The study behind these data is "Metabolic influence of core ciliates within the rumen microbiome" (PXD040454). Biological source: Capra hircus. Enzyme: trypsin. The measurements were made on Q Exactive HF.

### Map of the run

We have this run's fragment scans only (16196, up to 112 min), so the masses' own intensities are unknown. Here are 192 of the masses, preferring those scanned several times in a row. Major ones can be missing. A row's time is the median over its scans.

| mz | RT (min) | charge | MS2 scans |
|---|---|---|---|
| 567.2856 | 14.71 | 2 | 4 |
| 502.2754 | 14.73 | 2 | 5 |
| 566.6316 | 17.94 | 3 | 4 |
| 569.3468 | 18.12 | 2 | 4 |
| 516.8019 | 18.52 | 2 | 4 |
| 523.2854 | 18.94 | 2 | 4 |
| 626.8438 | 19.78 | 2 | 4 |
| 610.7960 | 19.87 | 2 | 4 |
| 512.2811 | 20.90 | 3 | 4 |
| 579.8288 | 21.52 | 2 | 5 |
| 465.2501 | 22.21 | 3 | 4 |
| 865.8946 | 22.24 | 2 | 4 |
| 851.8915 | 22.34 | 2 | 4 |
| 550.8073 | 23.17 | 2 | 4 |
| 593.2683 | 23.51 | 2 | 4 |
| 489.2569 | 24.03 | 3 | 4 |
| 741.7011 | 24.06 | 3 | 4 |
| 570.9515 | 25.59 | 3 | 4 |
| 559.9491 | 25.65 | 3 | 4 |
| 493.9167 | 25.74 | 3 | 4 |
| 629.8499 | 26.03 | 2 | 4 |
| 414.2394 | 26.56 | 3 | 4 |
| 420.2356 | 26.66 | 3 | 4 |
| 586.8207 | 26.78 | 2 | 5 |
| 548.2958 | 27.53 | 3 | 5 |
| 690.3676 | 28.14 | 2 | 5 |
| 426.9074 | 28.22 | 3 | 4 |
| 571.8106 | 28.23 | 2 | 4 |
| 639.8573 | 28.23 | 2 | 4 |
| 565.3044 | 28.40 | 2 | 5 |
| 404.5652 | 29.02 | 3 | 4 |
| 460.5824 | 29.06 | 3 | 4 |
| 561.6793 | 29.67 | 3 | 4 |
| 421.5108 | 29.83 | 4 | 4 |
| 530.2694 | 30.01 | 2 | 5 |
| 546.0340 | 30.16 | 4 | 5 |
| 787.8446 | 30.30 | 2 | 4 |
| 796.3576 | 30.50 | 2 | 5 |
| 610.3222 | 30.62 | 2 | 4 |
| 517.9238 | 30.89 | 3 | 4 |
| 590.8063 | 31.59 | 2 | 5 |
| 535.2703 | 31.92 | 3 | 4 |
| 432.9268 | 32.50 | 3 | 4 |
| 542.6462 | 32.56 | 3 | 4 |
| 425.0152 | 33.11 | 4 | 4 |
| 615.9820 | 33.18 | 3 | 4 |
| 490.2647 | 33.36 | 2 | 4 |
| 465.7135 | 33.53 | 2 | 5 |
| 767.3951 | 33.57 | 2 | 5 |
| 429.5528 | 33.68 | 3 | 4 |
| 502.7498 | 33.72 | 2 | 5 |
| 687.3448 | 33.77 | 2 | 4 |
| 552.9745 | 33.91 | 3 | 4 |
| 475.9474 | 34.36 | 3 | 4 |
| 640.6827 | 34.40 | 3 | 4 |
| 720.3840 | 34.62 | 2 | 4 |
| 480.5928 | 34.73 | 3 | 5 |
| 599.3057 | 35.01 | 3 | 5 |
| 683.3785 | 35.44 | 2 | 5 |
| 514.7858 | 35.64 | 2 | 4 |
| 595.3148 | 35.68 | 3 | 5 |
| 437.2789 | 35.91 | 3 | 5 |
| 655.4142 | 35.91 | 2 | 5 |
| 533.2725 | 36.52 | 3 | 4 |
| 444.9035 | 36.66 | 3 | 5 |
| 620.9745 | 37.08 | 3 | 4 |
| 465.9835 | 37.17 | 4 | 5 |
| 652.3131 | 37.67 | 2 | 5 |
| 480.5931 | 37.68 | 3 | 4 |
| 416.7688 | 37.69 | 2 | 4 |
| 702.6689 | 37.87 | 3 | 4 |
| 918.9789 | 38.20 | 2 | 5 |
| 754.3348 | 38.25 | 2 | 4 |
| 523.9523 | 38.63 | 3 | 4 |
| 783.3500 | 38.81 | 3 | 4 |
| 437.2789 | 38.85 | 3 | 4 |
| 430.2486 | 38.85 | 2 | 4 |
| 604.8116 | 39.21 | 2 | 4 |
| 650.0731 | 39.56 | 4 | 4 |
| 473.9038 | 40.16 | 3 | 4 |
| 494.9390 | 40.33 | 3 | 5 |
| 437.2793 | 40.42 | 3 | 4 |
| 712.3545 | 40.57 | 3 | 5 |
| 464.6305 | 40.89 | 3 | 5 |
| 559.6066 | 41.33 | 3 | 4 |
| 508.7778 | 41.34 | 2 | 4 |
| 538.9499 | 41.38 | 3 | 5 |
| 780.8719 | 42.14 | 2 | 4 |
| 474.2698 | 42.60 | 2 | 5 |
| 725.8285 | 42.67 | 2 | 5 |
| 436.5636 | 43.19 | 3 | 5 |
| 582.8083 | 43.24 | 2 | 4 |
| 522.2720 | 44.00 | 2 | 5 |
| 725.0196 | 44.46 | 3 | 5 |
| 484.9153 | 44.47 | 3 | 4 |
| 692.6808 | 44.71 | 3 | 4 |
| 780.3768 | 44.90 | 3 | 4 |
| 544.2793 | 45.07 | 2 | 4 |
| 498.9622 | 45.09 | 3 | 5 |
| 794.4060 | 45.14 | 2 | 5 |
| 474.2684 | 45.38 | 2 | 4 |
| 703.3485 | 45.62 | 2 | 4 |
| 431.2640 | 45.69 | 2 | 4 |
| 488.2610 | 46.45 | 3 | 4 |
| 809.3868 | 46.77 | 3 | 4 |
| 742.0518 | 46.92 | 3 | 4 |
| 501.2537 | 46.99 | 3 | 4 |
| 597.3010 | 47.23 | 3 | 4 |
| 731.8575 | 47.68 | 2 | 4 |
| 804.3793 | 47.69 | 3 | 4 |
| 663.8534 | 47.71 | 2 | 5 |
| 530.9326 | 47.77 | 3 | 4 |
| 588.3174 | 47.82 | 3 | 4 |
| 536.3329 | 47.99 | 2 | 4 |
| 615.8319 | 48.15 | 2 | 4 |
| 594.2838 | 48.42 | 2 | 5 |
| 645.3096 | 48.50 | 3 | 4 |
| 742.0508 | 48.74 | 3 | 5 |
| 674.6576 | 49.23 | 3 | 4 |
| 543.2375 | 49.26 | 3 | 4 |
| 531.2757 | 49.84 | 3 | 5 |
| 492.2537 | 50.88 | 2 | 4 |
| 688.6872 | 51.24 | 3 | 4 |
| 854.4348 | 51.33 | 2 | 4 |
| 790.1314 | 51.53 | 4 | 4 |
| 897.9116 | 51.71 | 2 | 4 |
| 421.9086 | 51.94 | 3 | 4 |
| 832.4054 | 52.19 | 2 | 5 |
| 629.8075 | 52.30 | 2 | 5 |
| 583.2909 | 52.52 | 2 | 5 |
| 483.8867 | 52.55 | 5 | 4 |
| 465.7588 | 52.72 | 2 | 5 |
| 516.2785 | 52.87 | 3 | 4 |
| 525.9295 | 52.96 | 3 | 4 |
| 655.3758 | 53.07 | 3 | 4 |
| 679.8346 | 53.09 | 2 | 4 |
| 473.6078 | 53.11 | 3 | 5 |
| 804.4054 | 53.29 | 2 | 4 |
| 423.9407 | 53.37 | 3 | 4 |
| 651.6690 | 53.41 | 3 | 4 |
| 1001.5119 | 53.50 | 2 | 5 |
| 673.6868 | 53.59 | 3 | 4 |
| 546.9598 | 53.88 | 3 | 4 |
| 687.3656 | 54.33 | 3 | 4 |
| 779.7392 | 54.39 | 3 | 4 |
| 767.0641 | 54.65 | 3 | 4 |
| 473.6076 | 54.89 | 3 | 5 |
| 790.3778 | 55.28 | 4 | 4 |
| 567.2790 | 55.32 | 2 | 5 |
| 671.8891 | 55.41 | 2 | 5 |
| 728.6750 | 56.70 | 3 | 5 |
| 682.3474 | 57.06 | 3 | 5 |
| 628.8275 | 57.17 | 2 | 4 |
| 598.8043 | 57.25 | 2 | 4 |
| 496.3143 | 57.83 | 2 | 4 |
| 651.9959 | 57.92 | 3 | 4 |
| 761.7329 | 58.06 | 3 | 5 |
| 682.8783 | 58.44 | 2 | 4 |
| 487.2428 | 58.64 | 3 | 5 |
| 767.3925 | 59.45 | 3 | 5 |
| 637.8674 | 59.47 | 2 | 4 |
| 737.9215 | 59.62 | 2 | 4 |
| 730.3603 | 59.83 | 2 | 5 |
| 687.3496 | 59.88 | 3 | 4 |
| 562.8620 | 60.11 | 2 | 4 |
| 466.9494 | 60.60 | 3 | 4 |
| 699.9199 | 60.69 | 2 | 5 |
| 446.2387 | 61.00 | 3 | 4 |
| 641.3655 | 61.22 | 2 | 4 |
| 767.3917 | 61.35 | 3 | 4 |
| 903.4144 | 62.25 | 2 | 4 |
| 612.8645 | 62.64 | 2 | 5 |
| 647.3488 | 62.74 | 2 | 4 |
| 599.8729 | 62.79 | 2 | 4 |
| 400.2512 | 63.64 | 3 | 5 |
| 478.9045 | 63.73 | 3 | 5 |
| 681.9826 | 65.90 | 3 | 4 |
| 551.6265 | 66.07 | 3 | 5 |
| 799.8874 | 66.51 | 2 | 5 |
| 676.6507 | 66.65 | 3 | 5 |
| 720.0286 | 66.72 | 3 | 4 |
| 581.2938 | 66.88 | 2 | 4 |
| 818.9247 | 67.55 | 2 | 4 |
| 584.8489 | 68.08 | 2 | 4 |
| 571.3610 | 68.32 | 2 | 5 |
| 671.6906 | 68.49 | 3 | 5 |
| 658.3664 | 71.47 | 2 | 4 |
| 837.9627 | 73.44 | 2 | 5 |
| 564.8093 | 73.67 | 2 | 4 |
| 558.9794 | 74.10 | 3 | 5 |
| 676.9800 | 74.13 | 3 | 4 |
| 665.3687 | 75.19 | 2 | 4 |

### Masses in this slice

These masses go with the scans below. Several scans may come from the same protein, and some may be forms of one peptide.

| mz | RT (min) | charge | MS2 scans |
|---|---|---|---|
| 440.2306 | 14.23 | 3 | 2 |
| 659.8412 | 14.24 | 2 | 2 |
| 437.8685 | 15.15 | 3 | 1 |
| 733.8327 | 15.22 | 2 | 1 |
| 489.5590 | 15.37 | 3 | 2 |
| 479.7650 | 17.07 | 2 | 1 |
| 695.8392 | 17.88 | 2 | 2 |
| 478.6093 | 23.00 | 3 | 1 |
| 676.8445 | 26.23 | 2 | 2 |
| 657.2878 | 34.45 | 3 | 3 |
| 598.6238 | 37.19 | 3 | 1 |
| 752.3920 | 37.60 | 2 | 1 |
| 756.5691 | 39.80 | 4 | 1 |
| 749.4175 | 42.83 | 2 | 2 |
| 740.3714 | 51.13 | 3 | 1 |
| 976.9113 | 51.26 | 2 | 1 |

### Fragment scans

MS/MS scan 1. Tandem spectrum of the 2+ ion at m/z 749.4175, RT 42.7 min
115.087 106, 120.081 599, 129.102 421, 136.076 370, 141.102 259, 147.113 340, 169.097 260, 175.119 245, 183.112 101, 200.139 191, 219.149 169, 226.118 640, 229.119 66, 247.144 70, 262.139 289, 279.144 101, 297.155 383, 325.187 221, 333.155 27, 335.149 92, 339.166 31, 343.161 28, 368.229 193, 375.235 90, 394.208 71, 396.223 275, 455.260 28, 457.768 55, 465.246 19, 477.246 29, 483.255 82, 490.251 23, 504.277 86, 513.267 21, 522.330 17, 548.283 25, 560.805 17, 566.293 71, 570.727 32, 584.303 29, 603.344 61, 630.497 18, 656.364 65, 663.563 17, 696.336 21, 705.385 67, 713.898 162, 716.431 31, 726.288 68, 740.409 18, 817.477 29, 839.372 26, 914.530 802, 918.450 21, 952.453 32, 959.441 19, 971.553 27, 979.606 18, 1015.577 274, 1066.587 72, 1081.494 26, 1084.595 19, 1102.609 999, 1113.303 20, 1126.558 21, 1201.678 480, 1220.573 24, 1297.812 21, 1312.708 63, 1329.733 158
Peptide call: APQVSTPTLVEISR (very strong, 99%)
From: Albumin (B3VHM9)
Peak assignments:
a2 141.10
b2 169.10
y1 175.12
internal PQ 226.12
internal VE 229.12
b3-H2O 279.14
b3 297.16
internal PQV 325.19
a4 368.23
y3 375.24
b4 396.22
a5 455.26
y8++ 457.77
b5-H2O 465.25
b5 483.26
y4 504.28
internal PQVST 513.27
b6-H2O 566.29
b6 584.30
y5 603.34
y12-H2O++ 656.36
y13-NH3++ 705.39
y13++ 713.90
y6 716.43
prec-H2O++ 740.41
y7 817.48
y8 914.53
y9 1015.58
y10-H2O 1084.60
y10 1102.61
y11 1201.68
y12-NH3 1312.71
y12 1329.73

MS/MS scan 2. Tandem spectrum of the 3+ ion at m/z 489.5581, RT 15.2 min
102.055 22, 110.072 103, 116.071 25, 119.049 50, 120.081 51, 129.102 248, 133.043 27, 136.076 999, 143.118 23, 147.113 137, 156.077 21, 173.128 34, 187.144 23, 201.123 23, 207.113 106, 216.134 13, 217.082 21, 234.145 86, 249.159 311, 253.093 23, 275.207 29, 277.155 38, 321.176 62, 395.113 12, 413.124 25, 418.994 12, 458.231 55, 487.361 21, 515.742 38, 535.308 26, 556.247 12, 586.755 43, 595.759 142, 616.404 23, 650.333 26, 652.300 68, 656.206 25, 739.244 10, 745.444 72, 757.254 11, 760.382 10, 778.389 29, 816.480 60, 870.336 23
Peptide call: YIC[Carbamidomethyl]DHQDTLSSK (very strong, 99%)
From: Albumin (B3VHM9)
Peak assignments:
imm. H 110.07
y1-H2O 129.10
imm. C(cam) 133.04
imm. Y 136.08
y1 147.11
internal LS-CO 173.13
internal LS 201.12
y2-H2O 216.13
internal DT 217.08
y2 234.15
a2 249.16
internal DH 253.09
b2 277.16
y3 321.18
internal C[Carbamidomethyl]DH 413.12
y8++ 458.23
y9++ 515.74
y5 535.31
y10-H2O++ 586.76
y10++ 595.76
y6 650.33
y11++ 652.30
y7-H2O 760.38
y7 778.39
Apparently also in the isolation window: YAEELVKK (2+, m/z 490.28): y2 275.21, y4 487.36, y5 616.40, y6 745.44, y7 816.48

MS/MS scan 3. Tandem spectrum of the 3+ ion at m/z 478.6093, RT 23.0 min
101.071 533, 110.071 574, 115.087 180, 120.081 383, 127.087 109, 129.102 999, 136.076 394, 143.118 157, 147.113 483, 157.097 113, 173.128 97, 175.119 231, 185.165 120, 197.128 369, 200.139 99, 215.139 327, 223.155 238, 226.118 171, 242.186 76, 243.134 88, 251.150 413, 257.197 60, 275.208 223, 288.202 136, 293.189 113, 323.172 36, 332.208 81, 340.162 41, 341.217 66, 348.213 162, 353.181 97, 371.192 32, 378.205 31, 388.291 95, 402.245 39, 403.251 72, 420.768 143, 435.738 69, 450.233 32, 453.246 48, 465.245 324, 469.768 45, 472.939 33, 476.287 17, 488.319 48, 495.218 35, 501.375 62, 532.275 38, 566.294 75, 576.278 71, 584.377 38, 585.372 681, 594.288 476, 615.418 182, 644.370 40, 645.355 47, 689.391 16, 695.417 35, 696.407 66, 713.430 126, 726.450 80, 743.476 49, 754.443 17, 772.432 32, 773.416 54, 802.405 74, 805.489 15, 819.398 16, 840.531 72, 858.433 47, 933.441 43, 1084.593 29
Peptide call: HLVDEPQNLIKK (very strong, 99%)
From: Albumin (B3VHM9)
Peak assignments:
imm. Q 101.07
imm. H 110.07
y1-H2O 129.10
y1 147.11
a2 223.16
b2 251.15
y2-H2O 257.20
y2 275.21
b3-H2O 332.21
internal PQN 340.16
internal NLI 341.22
y3 388.29
y7++ 420.77
internal PQNL 453.25
b4 465.25
y8-H2O++ 476.29
y4 501.38
a5 566.29
b5-H2O 576.28
b5 594.29
y5 615.42
y6-NH3 726.45
y6 743.48
b7 819.40
y7 840.53
b8 933.44
y9 1084.59

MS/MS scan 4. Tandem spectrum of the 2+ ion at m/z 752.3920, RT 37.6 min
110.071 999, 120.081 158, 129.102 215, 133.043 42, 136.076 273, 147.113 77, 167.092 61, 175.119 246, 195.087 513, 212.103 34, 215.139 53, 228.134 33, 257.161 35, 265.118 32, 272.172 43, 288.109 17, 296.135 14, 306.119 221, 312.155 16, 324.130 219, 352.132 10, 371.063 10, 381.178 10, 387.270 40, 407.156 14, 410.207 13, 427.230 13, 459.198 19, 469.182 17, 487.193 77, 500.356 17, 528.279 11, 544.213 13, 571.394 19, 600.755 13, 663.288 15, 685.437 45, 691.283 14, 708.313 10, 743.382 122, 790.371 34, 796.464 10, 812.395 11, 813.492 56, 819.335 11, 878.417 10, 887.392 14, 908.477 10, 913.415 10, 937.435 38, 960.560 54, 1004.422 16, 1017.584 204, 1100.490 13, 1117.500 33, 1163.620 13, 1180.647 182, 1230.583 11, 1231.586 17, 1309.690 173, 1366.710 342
Peptide call: HGEYGFQNALIVR (very strong, 99%)
From: Albumin (B3VHM9)
Peak assignments:
imm. H 110.07
imm. F 120.08
imm. Y 136.08
a2 167.09
y1 175.12
b2 195.09
y2-NH3 257.16
a3 296.14
b3-H2O 306.12
b3 324.13
y3 387.27
internal GEYG 407.16
internal QNAL 427.23
a4 459.20
b4-H2O 469.18
b4 487.19
y4 500.36
b5 544.21
y5 571.39
a6 663.29
y6 685.44
b6 691.28
prec-H2O++ 743.38
y7-NH3 796.46
y7 813.49
b7 819.34
y8 960.56
b9 1004.42
y9 1017.58
b10 1117.50
y10-NH3 1163.62
y10 1180.65
b11 1230.58
b11 iso1 1231.59
y11 1309.69
y12 1366.71

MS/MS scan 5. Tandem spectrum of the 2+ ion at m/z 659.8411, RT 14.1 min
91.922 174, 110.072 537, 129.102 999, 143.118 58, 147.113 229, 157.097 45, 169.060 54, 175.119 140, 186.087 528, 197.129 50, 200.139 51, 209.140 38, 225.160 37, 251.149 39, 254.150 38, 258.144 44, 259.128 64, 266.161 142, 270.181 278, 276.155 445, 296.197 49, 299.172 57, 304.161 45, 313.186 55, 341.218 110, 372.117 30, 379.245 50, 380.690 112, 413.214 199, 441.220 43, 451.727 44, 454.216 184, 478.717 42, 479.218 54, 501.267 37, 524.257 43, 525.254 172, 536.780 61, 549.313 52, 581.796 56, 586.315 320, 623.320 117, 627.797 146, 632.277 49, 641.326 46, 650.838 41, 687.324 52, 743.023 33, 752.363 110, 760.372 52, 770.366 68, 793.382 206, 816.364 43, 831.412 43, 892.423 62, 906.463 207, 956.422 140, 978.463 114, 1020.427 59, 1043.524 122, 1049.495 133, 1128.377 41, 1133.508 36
Peptide call: VGLAAHEDIHKE (very strong, 99%)
From: Protein S100-A8 (A0A8C2XTL1)
Peak assignments:
imm. H 110.07
a2 129.10
b2 157.10
internal IH 251.15
y2-H2O 258.14
y2-NH3 259.13
internal HK 266.16
b3 270.18
y2 276.16
internal GLAA 313.19
b4 341.22
internal IHK 379.25
y3 413.21
y7++ 454.22
y9++ 525.25
b6 549.31
y10++ 581.80
b11++ 586.32
y5-H2O 623.32
y5 641.33
prec-H2O++ 650.84
y6-H2O 752.36
y6 770.37
b8 793.38
b9 906.46
y8 978.46
b10 1043.52
y9 1049.50

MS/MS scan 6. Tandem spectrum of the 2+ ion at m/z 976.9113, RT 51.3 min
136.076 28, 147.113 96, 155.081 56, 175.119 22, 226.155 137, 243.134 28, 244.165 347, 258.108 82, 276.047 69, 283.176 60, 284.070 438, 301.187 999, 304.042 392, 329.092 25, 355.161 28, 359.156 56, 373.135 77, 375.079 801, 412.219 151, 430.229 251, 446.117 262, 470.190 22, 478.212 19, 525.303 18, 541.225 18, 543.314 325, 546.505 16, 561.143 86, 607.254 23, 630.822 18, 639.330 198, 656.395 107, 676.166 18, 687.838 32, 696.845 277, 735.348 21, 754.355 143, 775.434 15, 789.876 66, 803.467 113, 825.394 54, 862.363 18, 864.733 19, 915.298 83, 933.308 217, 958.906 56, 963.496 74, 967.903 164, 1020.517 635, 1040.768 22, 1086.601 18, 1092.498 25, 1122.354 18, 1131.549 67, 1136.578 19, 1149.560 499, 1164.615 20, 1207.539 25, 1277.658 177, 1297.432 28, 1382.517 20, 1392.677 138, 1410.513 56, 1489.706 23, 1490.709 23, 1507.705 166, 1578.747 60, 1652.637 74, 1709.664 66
Peptide call: C[Pyro-carbamidomethyl]C[Carbamidomethyl]AADDKEGC[Carbamidomethyl]FLLEGPK (strong, 90%)
From: Albumin (B3VHM9)
Peak assignments:
y1 147.11
internal GP 155.08
y2-H2O 226.16
internal LE 243.13
y2 244.17
internal AAD 258.11
a2 276.05
y3-H2O 283.18
y3 301.19
b2 304.04
internal DDK 359.16
internal AADD 373.14
b3 375.08
y4-H2O 412.22
y4 430.23
b4 446.12
internal GC[Carbamidomethyl]FL 478.21
y5-H2O 525.30
y5 543.31
b5 561.14
y11-NH3++ 630.82
y11++ 639.33
y6 656.40
b6 676.17
y12-H2O++ 687.84
y12++ 696.85
y13++ 754.36
y14++ 789.88
y7 803.47
y15++ 825.39
b8-H2O 915.30
b8 933.31
y8 963.50
prec-H2O++ 967.90
y9 1020.52
y10-H2O 1131.55
y10 1149.56
y11 1277.66
b11 1297.43
a12 1382.52
y12 1392.68
b12 1410.51
y13-H2O 1489.71
y13-H2O iso1 1490.71
y13 1507.71
y14 1578.75
b14 1652.64
b15 1709.66

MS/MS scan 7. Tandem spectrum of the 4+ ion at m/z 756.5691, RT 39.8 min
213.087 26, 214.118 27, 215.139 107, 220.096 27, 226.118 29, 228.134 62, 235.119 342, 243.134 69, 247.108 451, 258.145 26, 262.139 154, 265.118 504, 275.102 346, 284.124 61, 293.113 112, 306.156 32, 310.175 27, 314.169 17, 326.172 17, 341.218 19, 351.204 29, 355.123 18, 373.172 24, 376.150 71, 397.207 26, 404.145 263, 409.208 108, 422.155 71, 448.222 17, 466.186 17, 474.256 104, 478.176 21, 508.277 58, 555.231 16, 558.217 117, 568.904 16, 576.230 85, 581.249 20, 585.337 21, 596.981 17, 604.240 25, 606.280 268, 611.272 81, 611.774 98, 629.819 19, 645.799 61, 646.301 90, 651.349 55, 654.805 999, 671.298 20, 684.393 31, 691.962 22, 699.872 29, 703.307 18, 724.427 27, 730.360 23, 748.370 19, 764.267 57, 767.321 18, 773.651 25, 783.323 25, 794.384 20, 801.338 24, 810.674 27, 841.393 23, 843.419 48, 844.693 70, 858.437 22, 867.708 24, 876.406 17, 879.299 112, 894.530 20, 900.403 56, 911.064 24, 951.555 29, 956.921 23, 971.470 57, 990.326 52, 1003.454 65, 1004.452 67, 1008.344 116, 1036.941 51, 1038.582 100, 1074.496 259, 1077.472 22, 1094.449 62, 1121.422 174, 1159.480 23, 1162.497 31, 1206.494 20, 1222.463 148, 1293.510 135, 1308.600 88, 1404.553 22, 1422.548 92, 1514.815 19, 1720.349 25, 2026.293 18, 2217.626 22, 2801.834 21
Peptide call: EYEATLEDC[Carbamidomethyl]C[Carbamidomethyl]AKEDPHAC[Carbamidomethyl]YATVFDK at M+1 (strong, 90%)
From: Albumin (B3VHM9)
Peak assignments:
internal DP 213.09
internal TL 215.14
internal PH 235.12
internal LE 243.13
internal KE 258.15
y2 262.14
a2 265.12
b2-H2O 275.10
b2 293.11
internal PHA 306.16
internal KED 373.17
b3-H2O 404.15
y3 409.21
b3 422.16
internal PHAC[Carbamidomethyl] 466.19
y4 508.28
b5-H2O 576.23
y10++ 606.28
y11-H2O++ 645.80
y11-H2O++ iso1 646.30
y11++ 654.81
y12-H2O++ 703.31
y7 843.42
y22+++ 867.71
y15++ 876.41
y8 1003.45
y8 iso1 1004.45
y9 1074.50
y20-NH3++ 1206.49
y11 1308.60

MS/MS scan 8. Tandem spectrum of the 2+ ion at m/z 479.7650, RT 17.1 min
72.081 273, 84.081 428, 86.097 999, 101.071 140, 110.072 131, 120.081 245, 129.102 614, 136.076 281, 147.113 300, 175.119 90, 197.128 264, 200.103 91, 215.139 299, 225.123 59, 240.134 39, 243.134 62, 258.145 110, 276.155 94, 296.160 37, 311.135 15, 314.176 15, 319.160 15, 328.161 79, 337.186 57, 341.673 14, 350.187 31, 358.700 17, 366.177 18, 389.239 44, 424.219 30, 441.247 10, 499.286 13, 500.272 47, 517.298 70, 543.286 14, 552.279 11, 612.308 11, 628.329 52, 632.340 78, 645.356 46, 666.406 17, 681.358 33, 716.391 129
Peptide call: ELAQQIEK (strong, 85%)
Peak assignments:
imm. K-NH3 84.08
imm. L/I 86.10
imm. Q 101.07
y1-H2O 129.10
y1 147.11
internal AQ 200.10
a2 215.14
b2-H2O 225.12
b2 243.13
y2-H2O 258.15
y2 276.16
b3-H2O 296.16
internal AQQ 328.16
y6-NH3++ 350.19
y6++ 358.70
y3 389.24
b4-H2O 424.22
internal LAQQ 441.25
y4-H2O 499.29
y4-NH3 500.27
y4 517.30
b5-H2O 552.28
y5-NH3 628.33
y5 645.36
y6 716.39

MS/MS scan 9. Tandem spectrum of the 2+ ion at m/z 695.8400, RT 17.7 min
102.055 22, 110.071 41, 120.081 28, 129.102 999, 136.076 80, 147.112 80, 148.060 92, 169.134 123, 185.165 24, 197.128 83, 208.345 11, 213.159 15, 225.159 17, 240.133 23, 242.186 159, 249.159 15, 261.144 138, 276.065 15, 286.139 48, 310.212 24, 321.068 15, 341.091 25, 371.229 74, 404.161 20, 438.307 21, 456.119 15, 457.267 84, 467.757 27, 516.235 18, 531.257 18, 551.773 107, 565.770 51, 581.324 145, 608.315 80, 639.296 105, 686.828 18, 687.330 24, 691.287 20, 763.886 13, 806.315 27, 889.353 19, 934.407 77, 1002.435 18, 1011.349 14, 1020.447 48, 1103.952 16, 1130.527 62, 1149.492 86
Peptide call: LKEC[Carbamidomethyl]C[Carbamidomethyl]DKPVLE (very strong, 99%)
From: Albumin (B3VHM9)
Peak assignments:
imm. E 102.06
y1 148.06
b2-NH3 225.16
b2 242.19
y2 261.14
internal PVL 310.21
b3 371.23
internal C[Carbamidomethyl]DK 404.16
internal KPVL 438.31
y4 457.27
b8++ 516.24
b4 531.26
b9++ 565.77
y10++ 639.30
prec-H2O++ 686.83
prec-NH3++ 687.33
b5 691.29
b6 806.32
b7 934.41
y8-H2O 1002.44
y8 1020.45
b9 1130.53
y9 1149.49

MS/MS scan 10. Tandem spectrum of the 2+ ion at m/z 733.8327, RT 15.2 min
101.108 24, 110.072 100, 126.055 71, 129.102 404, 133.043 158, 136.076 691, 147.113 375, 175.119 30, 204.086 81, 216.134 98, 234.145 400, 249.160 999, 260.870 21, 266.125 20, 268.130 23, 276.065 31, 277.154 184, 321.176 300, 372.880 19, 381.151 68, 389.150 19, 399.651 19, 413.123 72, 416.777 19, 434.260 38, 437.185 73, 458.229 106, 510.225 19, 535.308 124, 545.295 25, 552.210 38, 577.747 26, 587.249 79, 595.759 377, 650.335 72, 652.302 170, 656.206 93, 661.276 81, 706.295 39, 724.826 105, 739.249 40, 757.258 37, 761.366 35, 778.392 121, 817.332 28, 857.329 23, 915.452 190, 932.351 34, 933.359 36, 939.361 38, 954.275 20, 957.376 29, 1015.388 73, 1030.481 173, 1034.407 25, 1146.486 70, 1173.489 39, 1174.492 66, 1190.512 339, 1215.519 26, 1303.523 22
The same neutral mass as scan 2, at another charge and at about the same time. Recurring here: that scan's y2, y3, y5, y6, y7, y8++, y10++ and y11++.
Peptide call: YIC[Carbamidomethyl]DHQDTLSSK (very strong, 99%)
From: Albumin (B3VHM9)
Peak assignments:
imm. K 101.11
imm. H 110.07
y1-H2O 129.10
imm. C(cam) 133.04
imm. Y 136.08
y1 147.11
y2-H2O 216.13
y2 234.15
a2 249.16
internal HQ 266.13
internal C[Carbamidomethyl]D 276.07
b2 277.15
y3 321.18
internal DHQ 381.15
internal IC[Carbamidomethyl]D 389.15
internal C[Carbamidomethyl]DH 413.12
y4 434.26
b3 437.19
y8++ 458.23
y5 535.31
b4 552.21
y10-NH3++ 587.25
y10++ 595.76
y6 650.34
y11++ 652.30
prec-H2O++ 724.83
y7-NH3 761.37
y7 778.39
b6 817.33
y8 915.45
b7 932.35
b7 iso1 933.36
b8-H2O 1015.39
y9 1030.48
b9 1146.49
y10-NH3 1173.49
y10 1190.51
b10-H2O 1215.52
b11-NH3 1303.52

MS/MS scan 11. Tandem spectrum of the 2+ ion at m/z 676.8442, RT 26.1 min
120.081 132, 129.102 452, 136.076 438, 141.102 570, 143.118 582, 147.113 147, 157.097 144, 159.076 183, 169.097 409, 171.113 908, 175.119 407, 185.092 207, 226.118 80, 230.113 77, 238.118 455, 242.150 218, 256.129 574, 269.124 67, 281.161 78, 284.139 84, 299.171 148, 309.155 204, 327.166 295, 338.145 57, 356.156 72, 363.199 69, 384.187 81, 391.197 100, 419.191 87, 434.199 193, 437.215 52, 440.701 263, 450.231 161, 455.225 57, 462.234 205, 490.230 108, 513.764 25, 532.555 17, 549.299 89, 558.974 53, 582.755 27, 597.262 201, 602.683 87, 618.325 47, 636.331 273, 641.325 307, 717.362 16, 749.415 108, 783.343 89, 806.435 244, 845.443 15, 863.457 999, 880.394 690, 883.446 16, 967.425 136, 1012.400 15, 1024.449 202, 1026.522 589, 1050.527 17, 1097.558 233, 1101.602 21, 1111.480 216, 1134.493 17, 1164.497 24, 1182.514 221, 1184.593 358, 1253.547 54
Peptide call: APSAYGGLSVSSTR (very strong, 99%)
From: Keratin, type I cytoskeletal 14 (KRT14, A0A452EN33) (or a close relative)
Peak assignments:
imm. Y 136.08
a2 141.10
internal GL-CO 143.12
internal PS-CO 157.10
internal SA 159.08
b2 169.10
internal GL 171.11
y1 175.12
internal PS 185.09
b3-H2O 238.12
b3 256.13
a4 299.17
b4-H2O 309.16
b4 327.17
y3 363.20
internal YGGL 391.20
internal PSAY 419.19
y4 450.23
a5 462.23
b5 490.23
y10++ 513.76
y5 549.30
y6-H2O 618.33
y6 636.33
y13++ 641.33
b8 717.36
y7 749.42
y8 806.44
y9-H2O 845.44
y9 863.46
y10 1026.52
y11 1097.56
y12 1184.59

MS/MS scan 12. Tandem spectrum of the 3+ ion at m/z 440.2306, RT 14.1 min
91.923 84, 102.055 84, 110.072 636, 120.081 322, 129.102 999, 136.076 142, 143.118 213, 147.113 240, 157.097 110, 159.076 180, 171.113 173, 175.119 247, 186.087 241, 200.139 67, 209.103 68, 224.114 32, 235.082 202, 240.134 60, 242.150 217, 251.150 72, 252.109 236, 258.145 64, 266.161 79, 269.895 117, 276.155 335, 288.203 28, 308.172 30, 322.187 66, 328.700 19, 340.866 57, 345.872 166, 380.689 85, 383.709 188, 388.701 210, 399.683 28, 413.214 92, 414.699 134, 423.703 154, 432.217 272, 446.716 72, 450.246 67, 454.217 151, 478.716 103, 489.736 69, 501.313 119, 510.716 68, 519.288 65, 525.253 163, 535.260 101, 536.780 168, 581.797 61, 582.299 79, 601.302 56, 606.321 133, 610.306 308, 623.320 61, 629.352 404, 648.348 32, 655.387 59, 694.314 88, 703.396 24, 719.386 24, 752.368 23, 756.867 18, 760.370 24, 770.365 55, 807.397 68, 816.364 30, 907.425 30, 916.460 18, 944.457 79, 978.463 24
Same neutral mass as scan 5, at another charge and at about the same time. The peaks in common include scan 5's b2, y2, y3, y6, y7++, y8, y9++ and y10++.
Peptide call: VGLAAHEDIHKE (very strong, 99%)
From: Protein S100-A8 (A0A8C2XTL1)
Peak assignments:
imm. E 102.06
imm. H 110.07
a2 129.10
b2 157.10
internal GLA 242.15
y2-H2O 258.15
y2 276.16
y3 413.21
y7++ 454.22
y8++ 489.74
y9++ 525.25
y10++ 581.80
y10++ iso1 582.30
y11-H2O++ 601.30
y11++ 610.31
y5-H2O 623.32
y6 770.37
y7 907.43
y8 978.46

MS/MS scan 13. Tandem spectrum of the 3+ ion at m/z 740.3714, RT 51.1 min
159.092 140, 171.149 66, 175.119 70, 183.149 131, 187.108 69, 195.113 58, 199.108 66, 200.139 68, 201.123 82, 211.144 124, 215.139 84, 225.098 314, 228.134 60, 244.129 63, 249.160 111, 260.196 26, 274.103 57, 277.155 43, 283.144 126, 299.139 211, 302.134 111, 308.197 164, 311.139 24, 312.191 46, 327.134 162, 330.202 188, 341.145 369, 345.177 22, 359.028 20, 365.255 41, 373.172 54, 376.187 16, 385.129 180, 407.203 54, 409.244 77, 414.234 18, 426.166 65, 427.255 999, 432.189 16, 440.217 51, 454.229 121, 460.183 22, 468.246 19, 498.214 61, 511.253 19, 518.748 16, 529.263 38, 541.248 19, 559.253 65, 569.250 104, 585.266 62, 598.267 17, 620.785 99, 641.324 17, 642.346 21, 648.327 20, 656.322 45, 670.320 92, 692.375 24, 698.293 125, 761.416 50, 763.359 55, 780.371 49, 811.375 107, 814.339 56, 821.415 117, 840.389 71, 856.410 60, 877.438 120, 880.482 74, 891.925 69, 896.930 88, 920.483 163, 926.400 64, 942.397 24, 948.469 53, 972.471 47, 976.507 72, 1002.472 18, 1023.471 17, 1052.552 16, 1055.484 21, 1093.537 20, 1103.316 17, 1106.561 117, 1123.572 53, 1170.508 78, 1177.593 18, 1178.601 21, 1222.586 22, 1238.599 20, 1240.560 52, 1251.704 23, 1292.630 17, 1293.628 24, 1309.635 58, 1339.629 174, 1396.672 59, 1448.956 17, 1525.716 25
Peptide call: SHC[Carbamidomethyl]IAEIDKDAVPENLPPLT (very strong, 99%)
From: Albumin (B3VHM9)
Peak assignments:
y2-H2O 215.14
b2 225.10
internal LPP 308.20
y3-H2O 312.19
y3 330.20
internal PEN 341.15
b3 385.13
y4-H2O 409.24
internal KDAV 414.23
y4 427.26
internal VPEN 440.22
internal PENL 454.23
b4 498.21
b9-H2O++ 518.75
b5 569.25
b10++ 585.27
b11++ 620.79
b12++ 670.32
b6 698.29
y14++ 761.42
b7 811.38
b15++ 840.39
y8 880.48
b16++ 896.93
b8 926.40
b11 1240.56
b12 1339.63

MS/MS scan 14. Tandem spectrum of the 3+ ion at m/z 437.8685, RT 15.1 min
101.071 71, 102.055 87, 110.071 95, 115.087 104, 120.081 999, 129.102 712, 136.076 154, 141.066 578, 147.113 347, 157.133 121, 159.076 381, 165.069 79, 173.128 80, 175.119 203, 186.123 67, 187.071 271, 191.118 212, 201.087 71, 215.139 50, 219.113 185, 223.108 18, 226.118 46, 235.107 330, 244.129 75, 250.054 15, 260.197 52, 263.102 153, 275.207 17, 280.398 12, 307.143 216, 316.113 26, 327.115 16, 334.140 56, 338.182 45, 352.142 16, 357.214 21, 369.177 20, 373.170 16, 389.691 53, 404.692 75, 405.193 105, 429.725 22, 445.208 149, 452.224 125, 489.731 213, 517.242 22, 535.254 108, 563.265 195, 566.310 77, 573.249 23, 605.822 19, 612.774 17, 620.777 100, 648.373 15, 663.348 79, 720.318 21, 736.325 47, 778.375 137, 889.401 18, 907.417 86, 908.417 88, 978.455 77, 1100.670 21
Peptide call: ADFAEDKEVC[Carbamidomethyl]K (very strong, 99%)
From: Albumin (B3VHM9)
Peak assignments:
imm. E 102.06
imm. F 120.08
y1-H2O 129.10
y1 147.11
a2 159.08
b2 187.07
internal FA-CO 191.12
internal AE 201.09
internal FA 219.11
internal DF-CO 235.11
internal DK 244.13
internal DF 263.10
y2 307.14
internal AED 316.11
b3 334.14
internal KEV 357.21
internal EDK 373.17
y6++ 389.69
y7-H2O++ 445.21
y8++ 489.73
y4-H2O 517.24
y4 535.25
y9++ 563.27
y10++ 620.78
y5 663.35
y6 778.38
y7-H2O 889.40
y7 907.42
y7 iso1 908.42
y8 978.46

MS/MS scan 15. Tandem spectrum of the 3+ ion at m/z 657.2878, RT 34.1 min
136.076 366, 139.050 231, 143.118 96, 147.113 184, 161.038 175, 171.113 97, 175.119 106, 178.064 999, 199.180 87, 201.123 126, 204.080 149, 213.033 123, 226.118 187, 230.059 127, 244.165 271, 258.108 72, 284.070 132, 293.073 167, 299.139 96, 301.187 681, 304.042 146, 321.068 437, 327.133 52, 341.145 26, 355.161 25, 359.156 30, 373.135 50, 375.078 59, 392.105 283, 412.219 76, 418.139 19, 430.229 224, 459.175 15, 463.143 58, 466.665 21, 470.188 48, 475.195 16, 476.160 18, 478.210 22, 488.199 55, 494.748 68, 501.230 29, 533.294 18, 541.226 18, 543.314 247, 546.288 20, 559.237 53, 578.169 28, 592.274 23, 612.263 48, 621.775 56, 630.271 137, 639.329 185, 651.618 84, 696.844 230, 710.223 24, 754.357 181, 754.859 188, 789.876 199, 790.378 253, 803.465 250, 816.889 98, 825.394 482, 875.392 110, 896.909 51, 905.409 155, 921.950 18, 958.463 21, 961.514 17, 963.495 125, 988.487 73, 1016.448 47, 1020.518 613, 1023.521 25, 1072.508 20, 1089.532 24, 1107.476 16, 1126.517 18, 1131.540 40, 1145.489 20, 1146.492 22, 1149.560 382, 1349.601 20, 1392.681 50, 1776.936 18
Relative to scan 6, this peptide measures about 17.03 Da heavier. Shared peaks include scan 6's y9, y10, y11++, y12, y12++, y13++, y14++ and y15++. Moved by the same mass: that scan's b2 to 321.07, b3 to 392.11, b4 to 463.14, b5 to 578.17.
Peptide call: C[Carbamidomethyl]C[Carbamidomethyl]AADDKEGC[Carbamidomethyl]FLLEGPK (very strong, 99%)
From: Albumin (B3VHM9)
Peak assignments:
y1 147.11
y2 244.17
internal AAD 258.11
a2 293.07
y3 301.19
b2 321.07
internal DDK 359.16
internal AADD 373.14
b3 392.11
y4-H2O 412.22
internal C[Carbamidomethyl]AAD 418.14
y4 430.23
b4 463.14
b8-H2O++ 466.67
internal KEGC[Carbamidomethyl] 475.20
internal GC[Carbamidomethyl]FL 478.21
internal DDKE 488.20
y5 543.31
b5 578.17
y11++ 639.33
y12++ 696.84
y13++ 754.36
y13++ iso1 754.86
y14++ 789.88
y14++ iso1 790.38
y7 803.47
y15-NH3++ 816.89
y15++ 825.39
y16++ 905.41
y8 963.50
y9 1020.52
y10-H2O 1131.54
y10 1149.56
y12 1392.68

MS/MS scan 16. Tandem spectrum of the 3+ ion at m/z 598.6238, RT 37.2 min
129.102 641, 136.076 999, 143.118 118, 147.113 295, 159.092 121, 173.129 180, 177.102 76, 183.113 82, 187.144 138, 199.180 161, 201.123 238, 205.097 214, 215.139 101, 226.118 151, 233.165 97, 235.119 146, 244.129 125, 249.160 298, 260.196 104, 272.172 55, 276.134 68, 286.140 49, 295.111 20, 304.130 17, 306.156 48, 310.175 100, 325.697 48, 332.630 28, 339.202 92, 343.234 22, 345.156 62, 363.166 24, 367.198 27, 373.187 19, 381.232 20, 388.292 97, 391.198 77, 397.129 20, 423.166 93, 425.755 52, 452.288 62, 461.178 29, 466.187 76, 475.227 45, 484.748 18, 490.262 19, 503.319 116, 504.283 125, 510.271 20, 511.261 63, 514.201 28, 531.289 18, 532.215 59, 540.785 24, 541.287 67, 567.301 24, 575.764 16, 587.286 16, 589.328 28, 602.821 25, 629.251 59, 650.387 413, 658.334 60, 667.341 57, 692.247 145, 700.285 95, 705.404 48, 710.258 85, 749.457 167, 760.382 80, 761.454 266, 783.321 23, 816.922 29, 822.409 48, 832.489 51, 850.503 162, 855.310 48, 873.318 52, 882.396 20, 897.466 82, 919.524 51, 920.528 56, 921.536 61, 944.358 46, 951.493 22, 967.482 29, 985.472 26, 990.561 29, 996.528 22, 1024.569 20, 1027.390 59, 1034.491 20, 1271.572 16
Peptide call: EDPHAC[Carbamidomethyl]YATVFDKLK (very strong, 99%)
From: Albumin (B3VHM9)
Peak assignments:
y1-H2O 129.10
imm. Y 136.08
y1 147.11
y2 260.20
internal PHA 306.16
y5++ 325.70
y3 388.29
internal FDK 391.20
y7++ 425.76
b4-H2O 461.18
internal PHAC[Carbamidomethyl] 466.19
internal VFDK 490.26
y4 503.32
internal FDKL 504.28
b9-H2O++ 514.20
b5-H2O 532.22
internal PHAC[Carbamidomethyl]Y 629.25
y5 650.39
y11++ 658.33
b6-H2O 692.25
internal PHAC[Carbamidomethyl]YA 700.29
b6 710.26
y6 749.46
y7-H2O 832.49
y7 850.50
b7-H2O 855.31
b7 873.32
y8 921.54
b8 944.36
b9-H2O 1027.39

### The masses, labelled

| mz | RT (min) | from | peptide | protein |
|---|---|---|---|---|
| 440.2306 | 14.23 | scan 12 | VGLAAHEDIHKE | Protein S100-A8 (A0A8C2XTL1) |
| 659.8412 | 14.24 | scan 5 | VGLAAHEDIHKE | Protein S100-A8 (A0A8C2XTL1) |
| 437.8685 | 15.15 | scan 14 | ADFAEDKEVC[Carbamidomethyl]K | Albumin (B3VHM9) |
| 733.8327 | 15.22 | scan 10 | YIC[Carbamidomethyl]DHQDTLSSK | Albumin (B3VHM9) |
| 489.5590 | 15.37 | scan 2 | YIC[Carbamidomethyl]DHQDTLSSK | Albumin (B3VHM9) |
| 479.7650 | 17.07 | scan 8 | ELAQQIEK | - |
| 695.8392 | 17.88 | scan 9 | LKEC[Carbamidomethyl]C[Carbamidomethyl]DKPVLE | Albumin (B3VHM9) |
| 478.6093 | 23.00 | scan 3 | HLVDEPQNLIKK | Albumin (B3VHM9) |
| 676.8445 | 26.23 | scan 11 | APSAYGGLSVSSTR | KRT14 (or a close relative) |
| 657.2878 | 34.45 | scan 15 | C[Carbamidomethyl]C[Carbamidomethyl]AADDKEGC[Carbamidomethyl]FLLEGPK | Albumin (B3VHM9) |
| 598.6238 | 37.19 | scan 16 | EDPHAC[Carbamidomethyl]YATVFDKLK | Albumin (B3VHM9) |
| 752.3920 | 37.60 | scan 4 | HGEYGFQNALIVR | Albumin (B3VHM9) |
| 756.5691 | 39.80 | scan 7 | EYEATLEDC[Carbamidomethyl]C[Carbamidomethyl]AKEDPHAC[Carbamidomethyl]YATVFDK at M+1 | Albumin (B3VHM9) |
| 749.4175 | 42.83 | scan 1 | APQVSTPTLVEISR | Albumin (B3VHM9) |
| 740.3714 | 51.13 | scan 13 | SHC[Carbamidomethyl]IAEIDKDAVPENLPPLT | Albumin (B3VHM9) |
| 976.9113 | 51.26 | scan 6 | C[Pyro-carbamidomethyl]C[Carbamidomethyl]AADDKEGC[Carbamidomethyl]FLLEGPK | Albumin (B3VHM9) |

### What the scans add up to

- Scans 1, 2, 3, 4, 6, 7, 9, 10, 13, 14, 15 and 16: 10 peptides of Albumin (B3VHM9). These scans cover residues 262-284, 286-316, 351-389, 397-409, 414-427 and 557-573 of its 583 residues.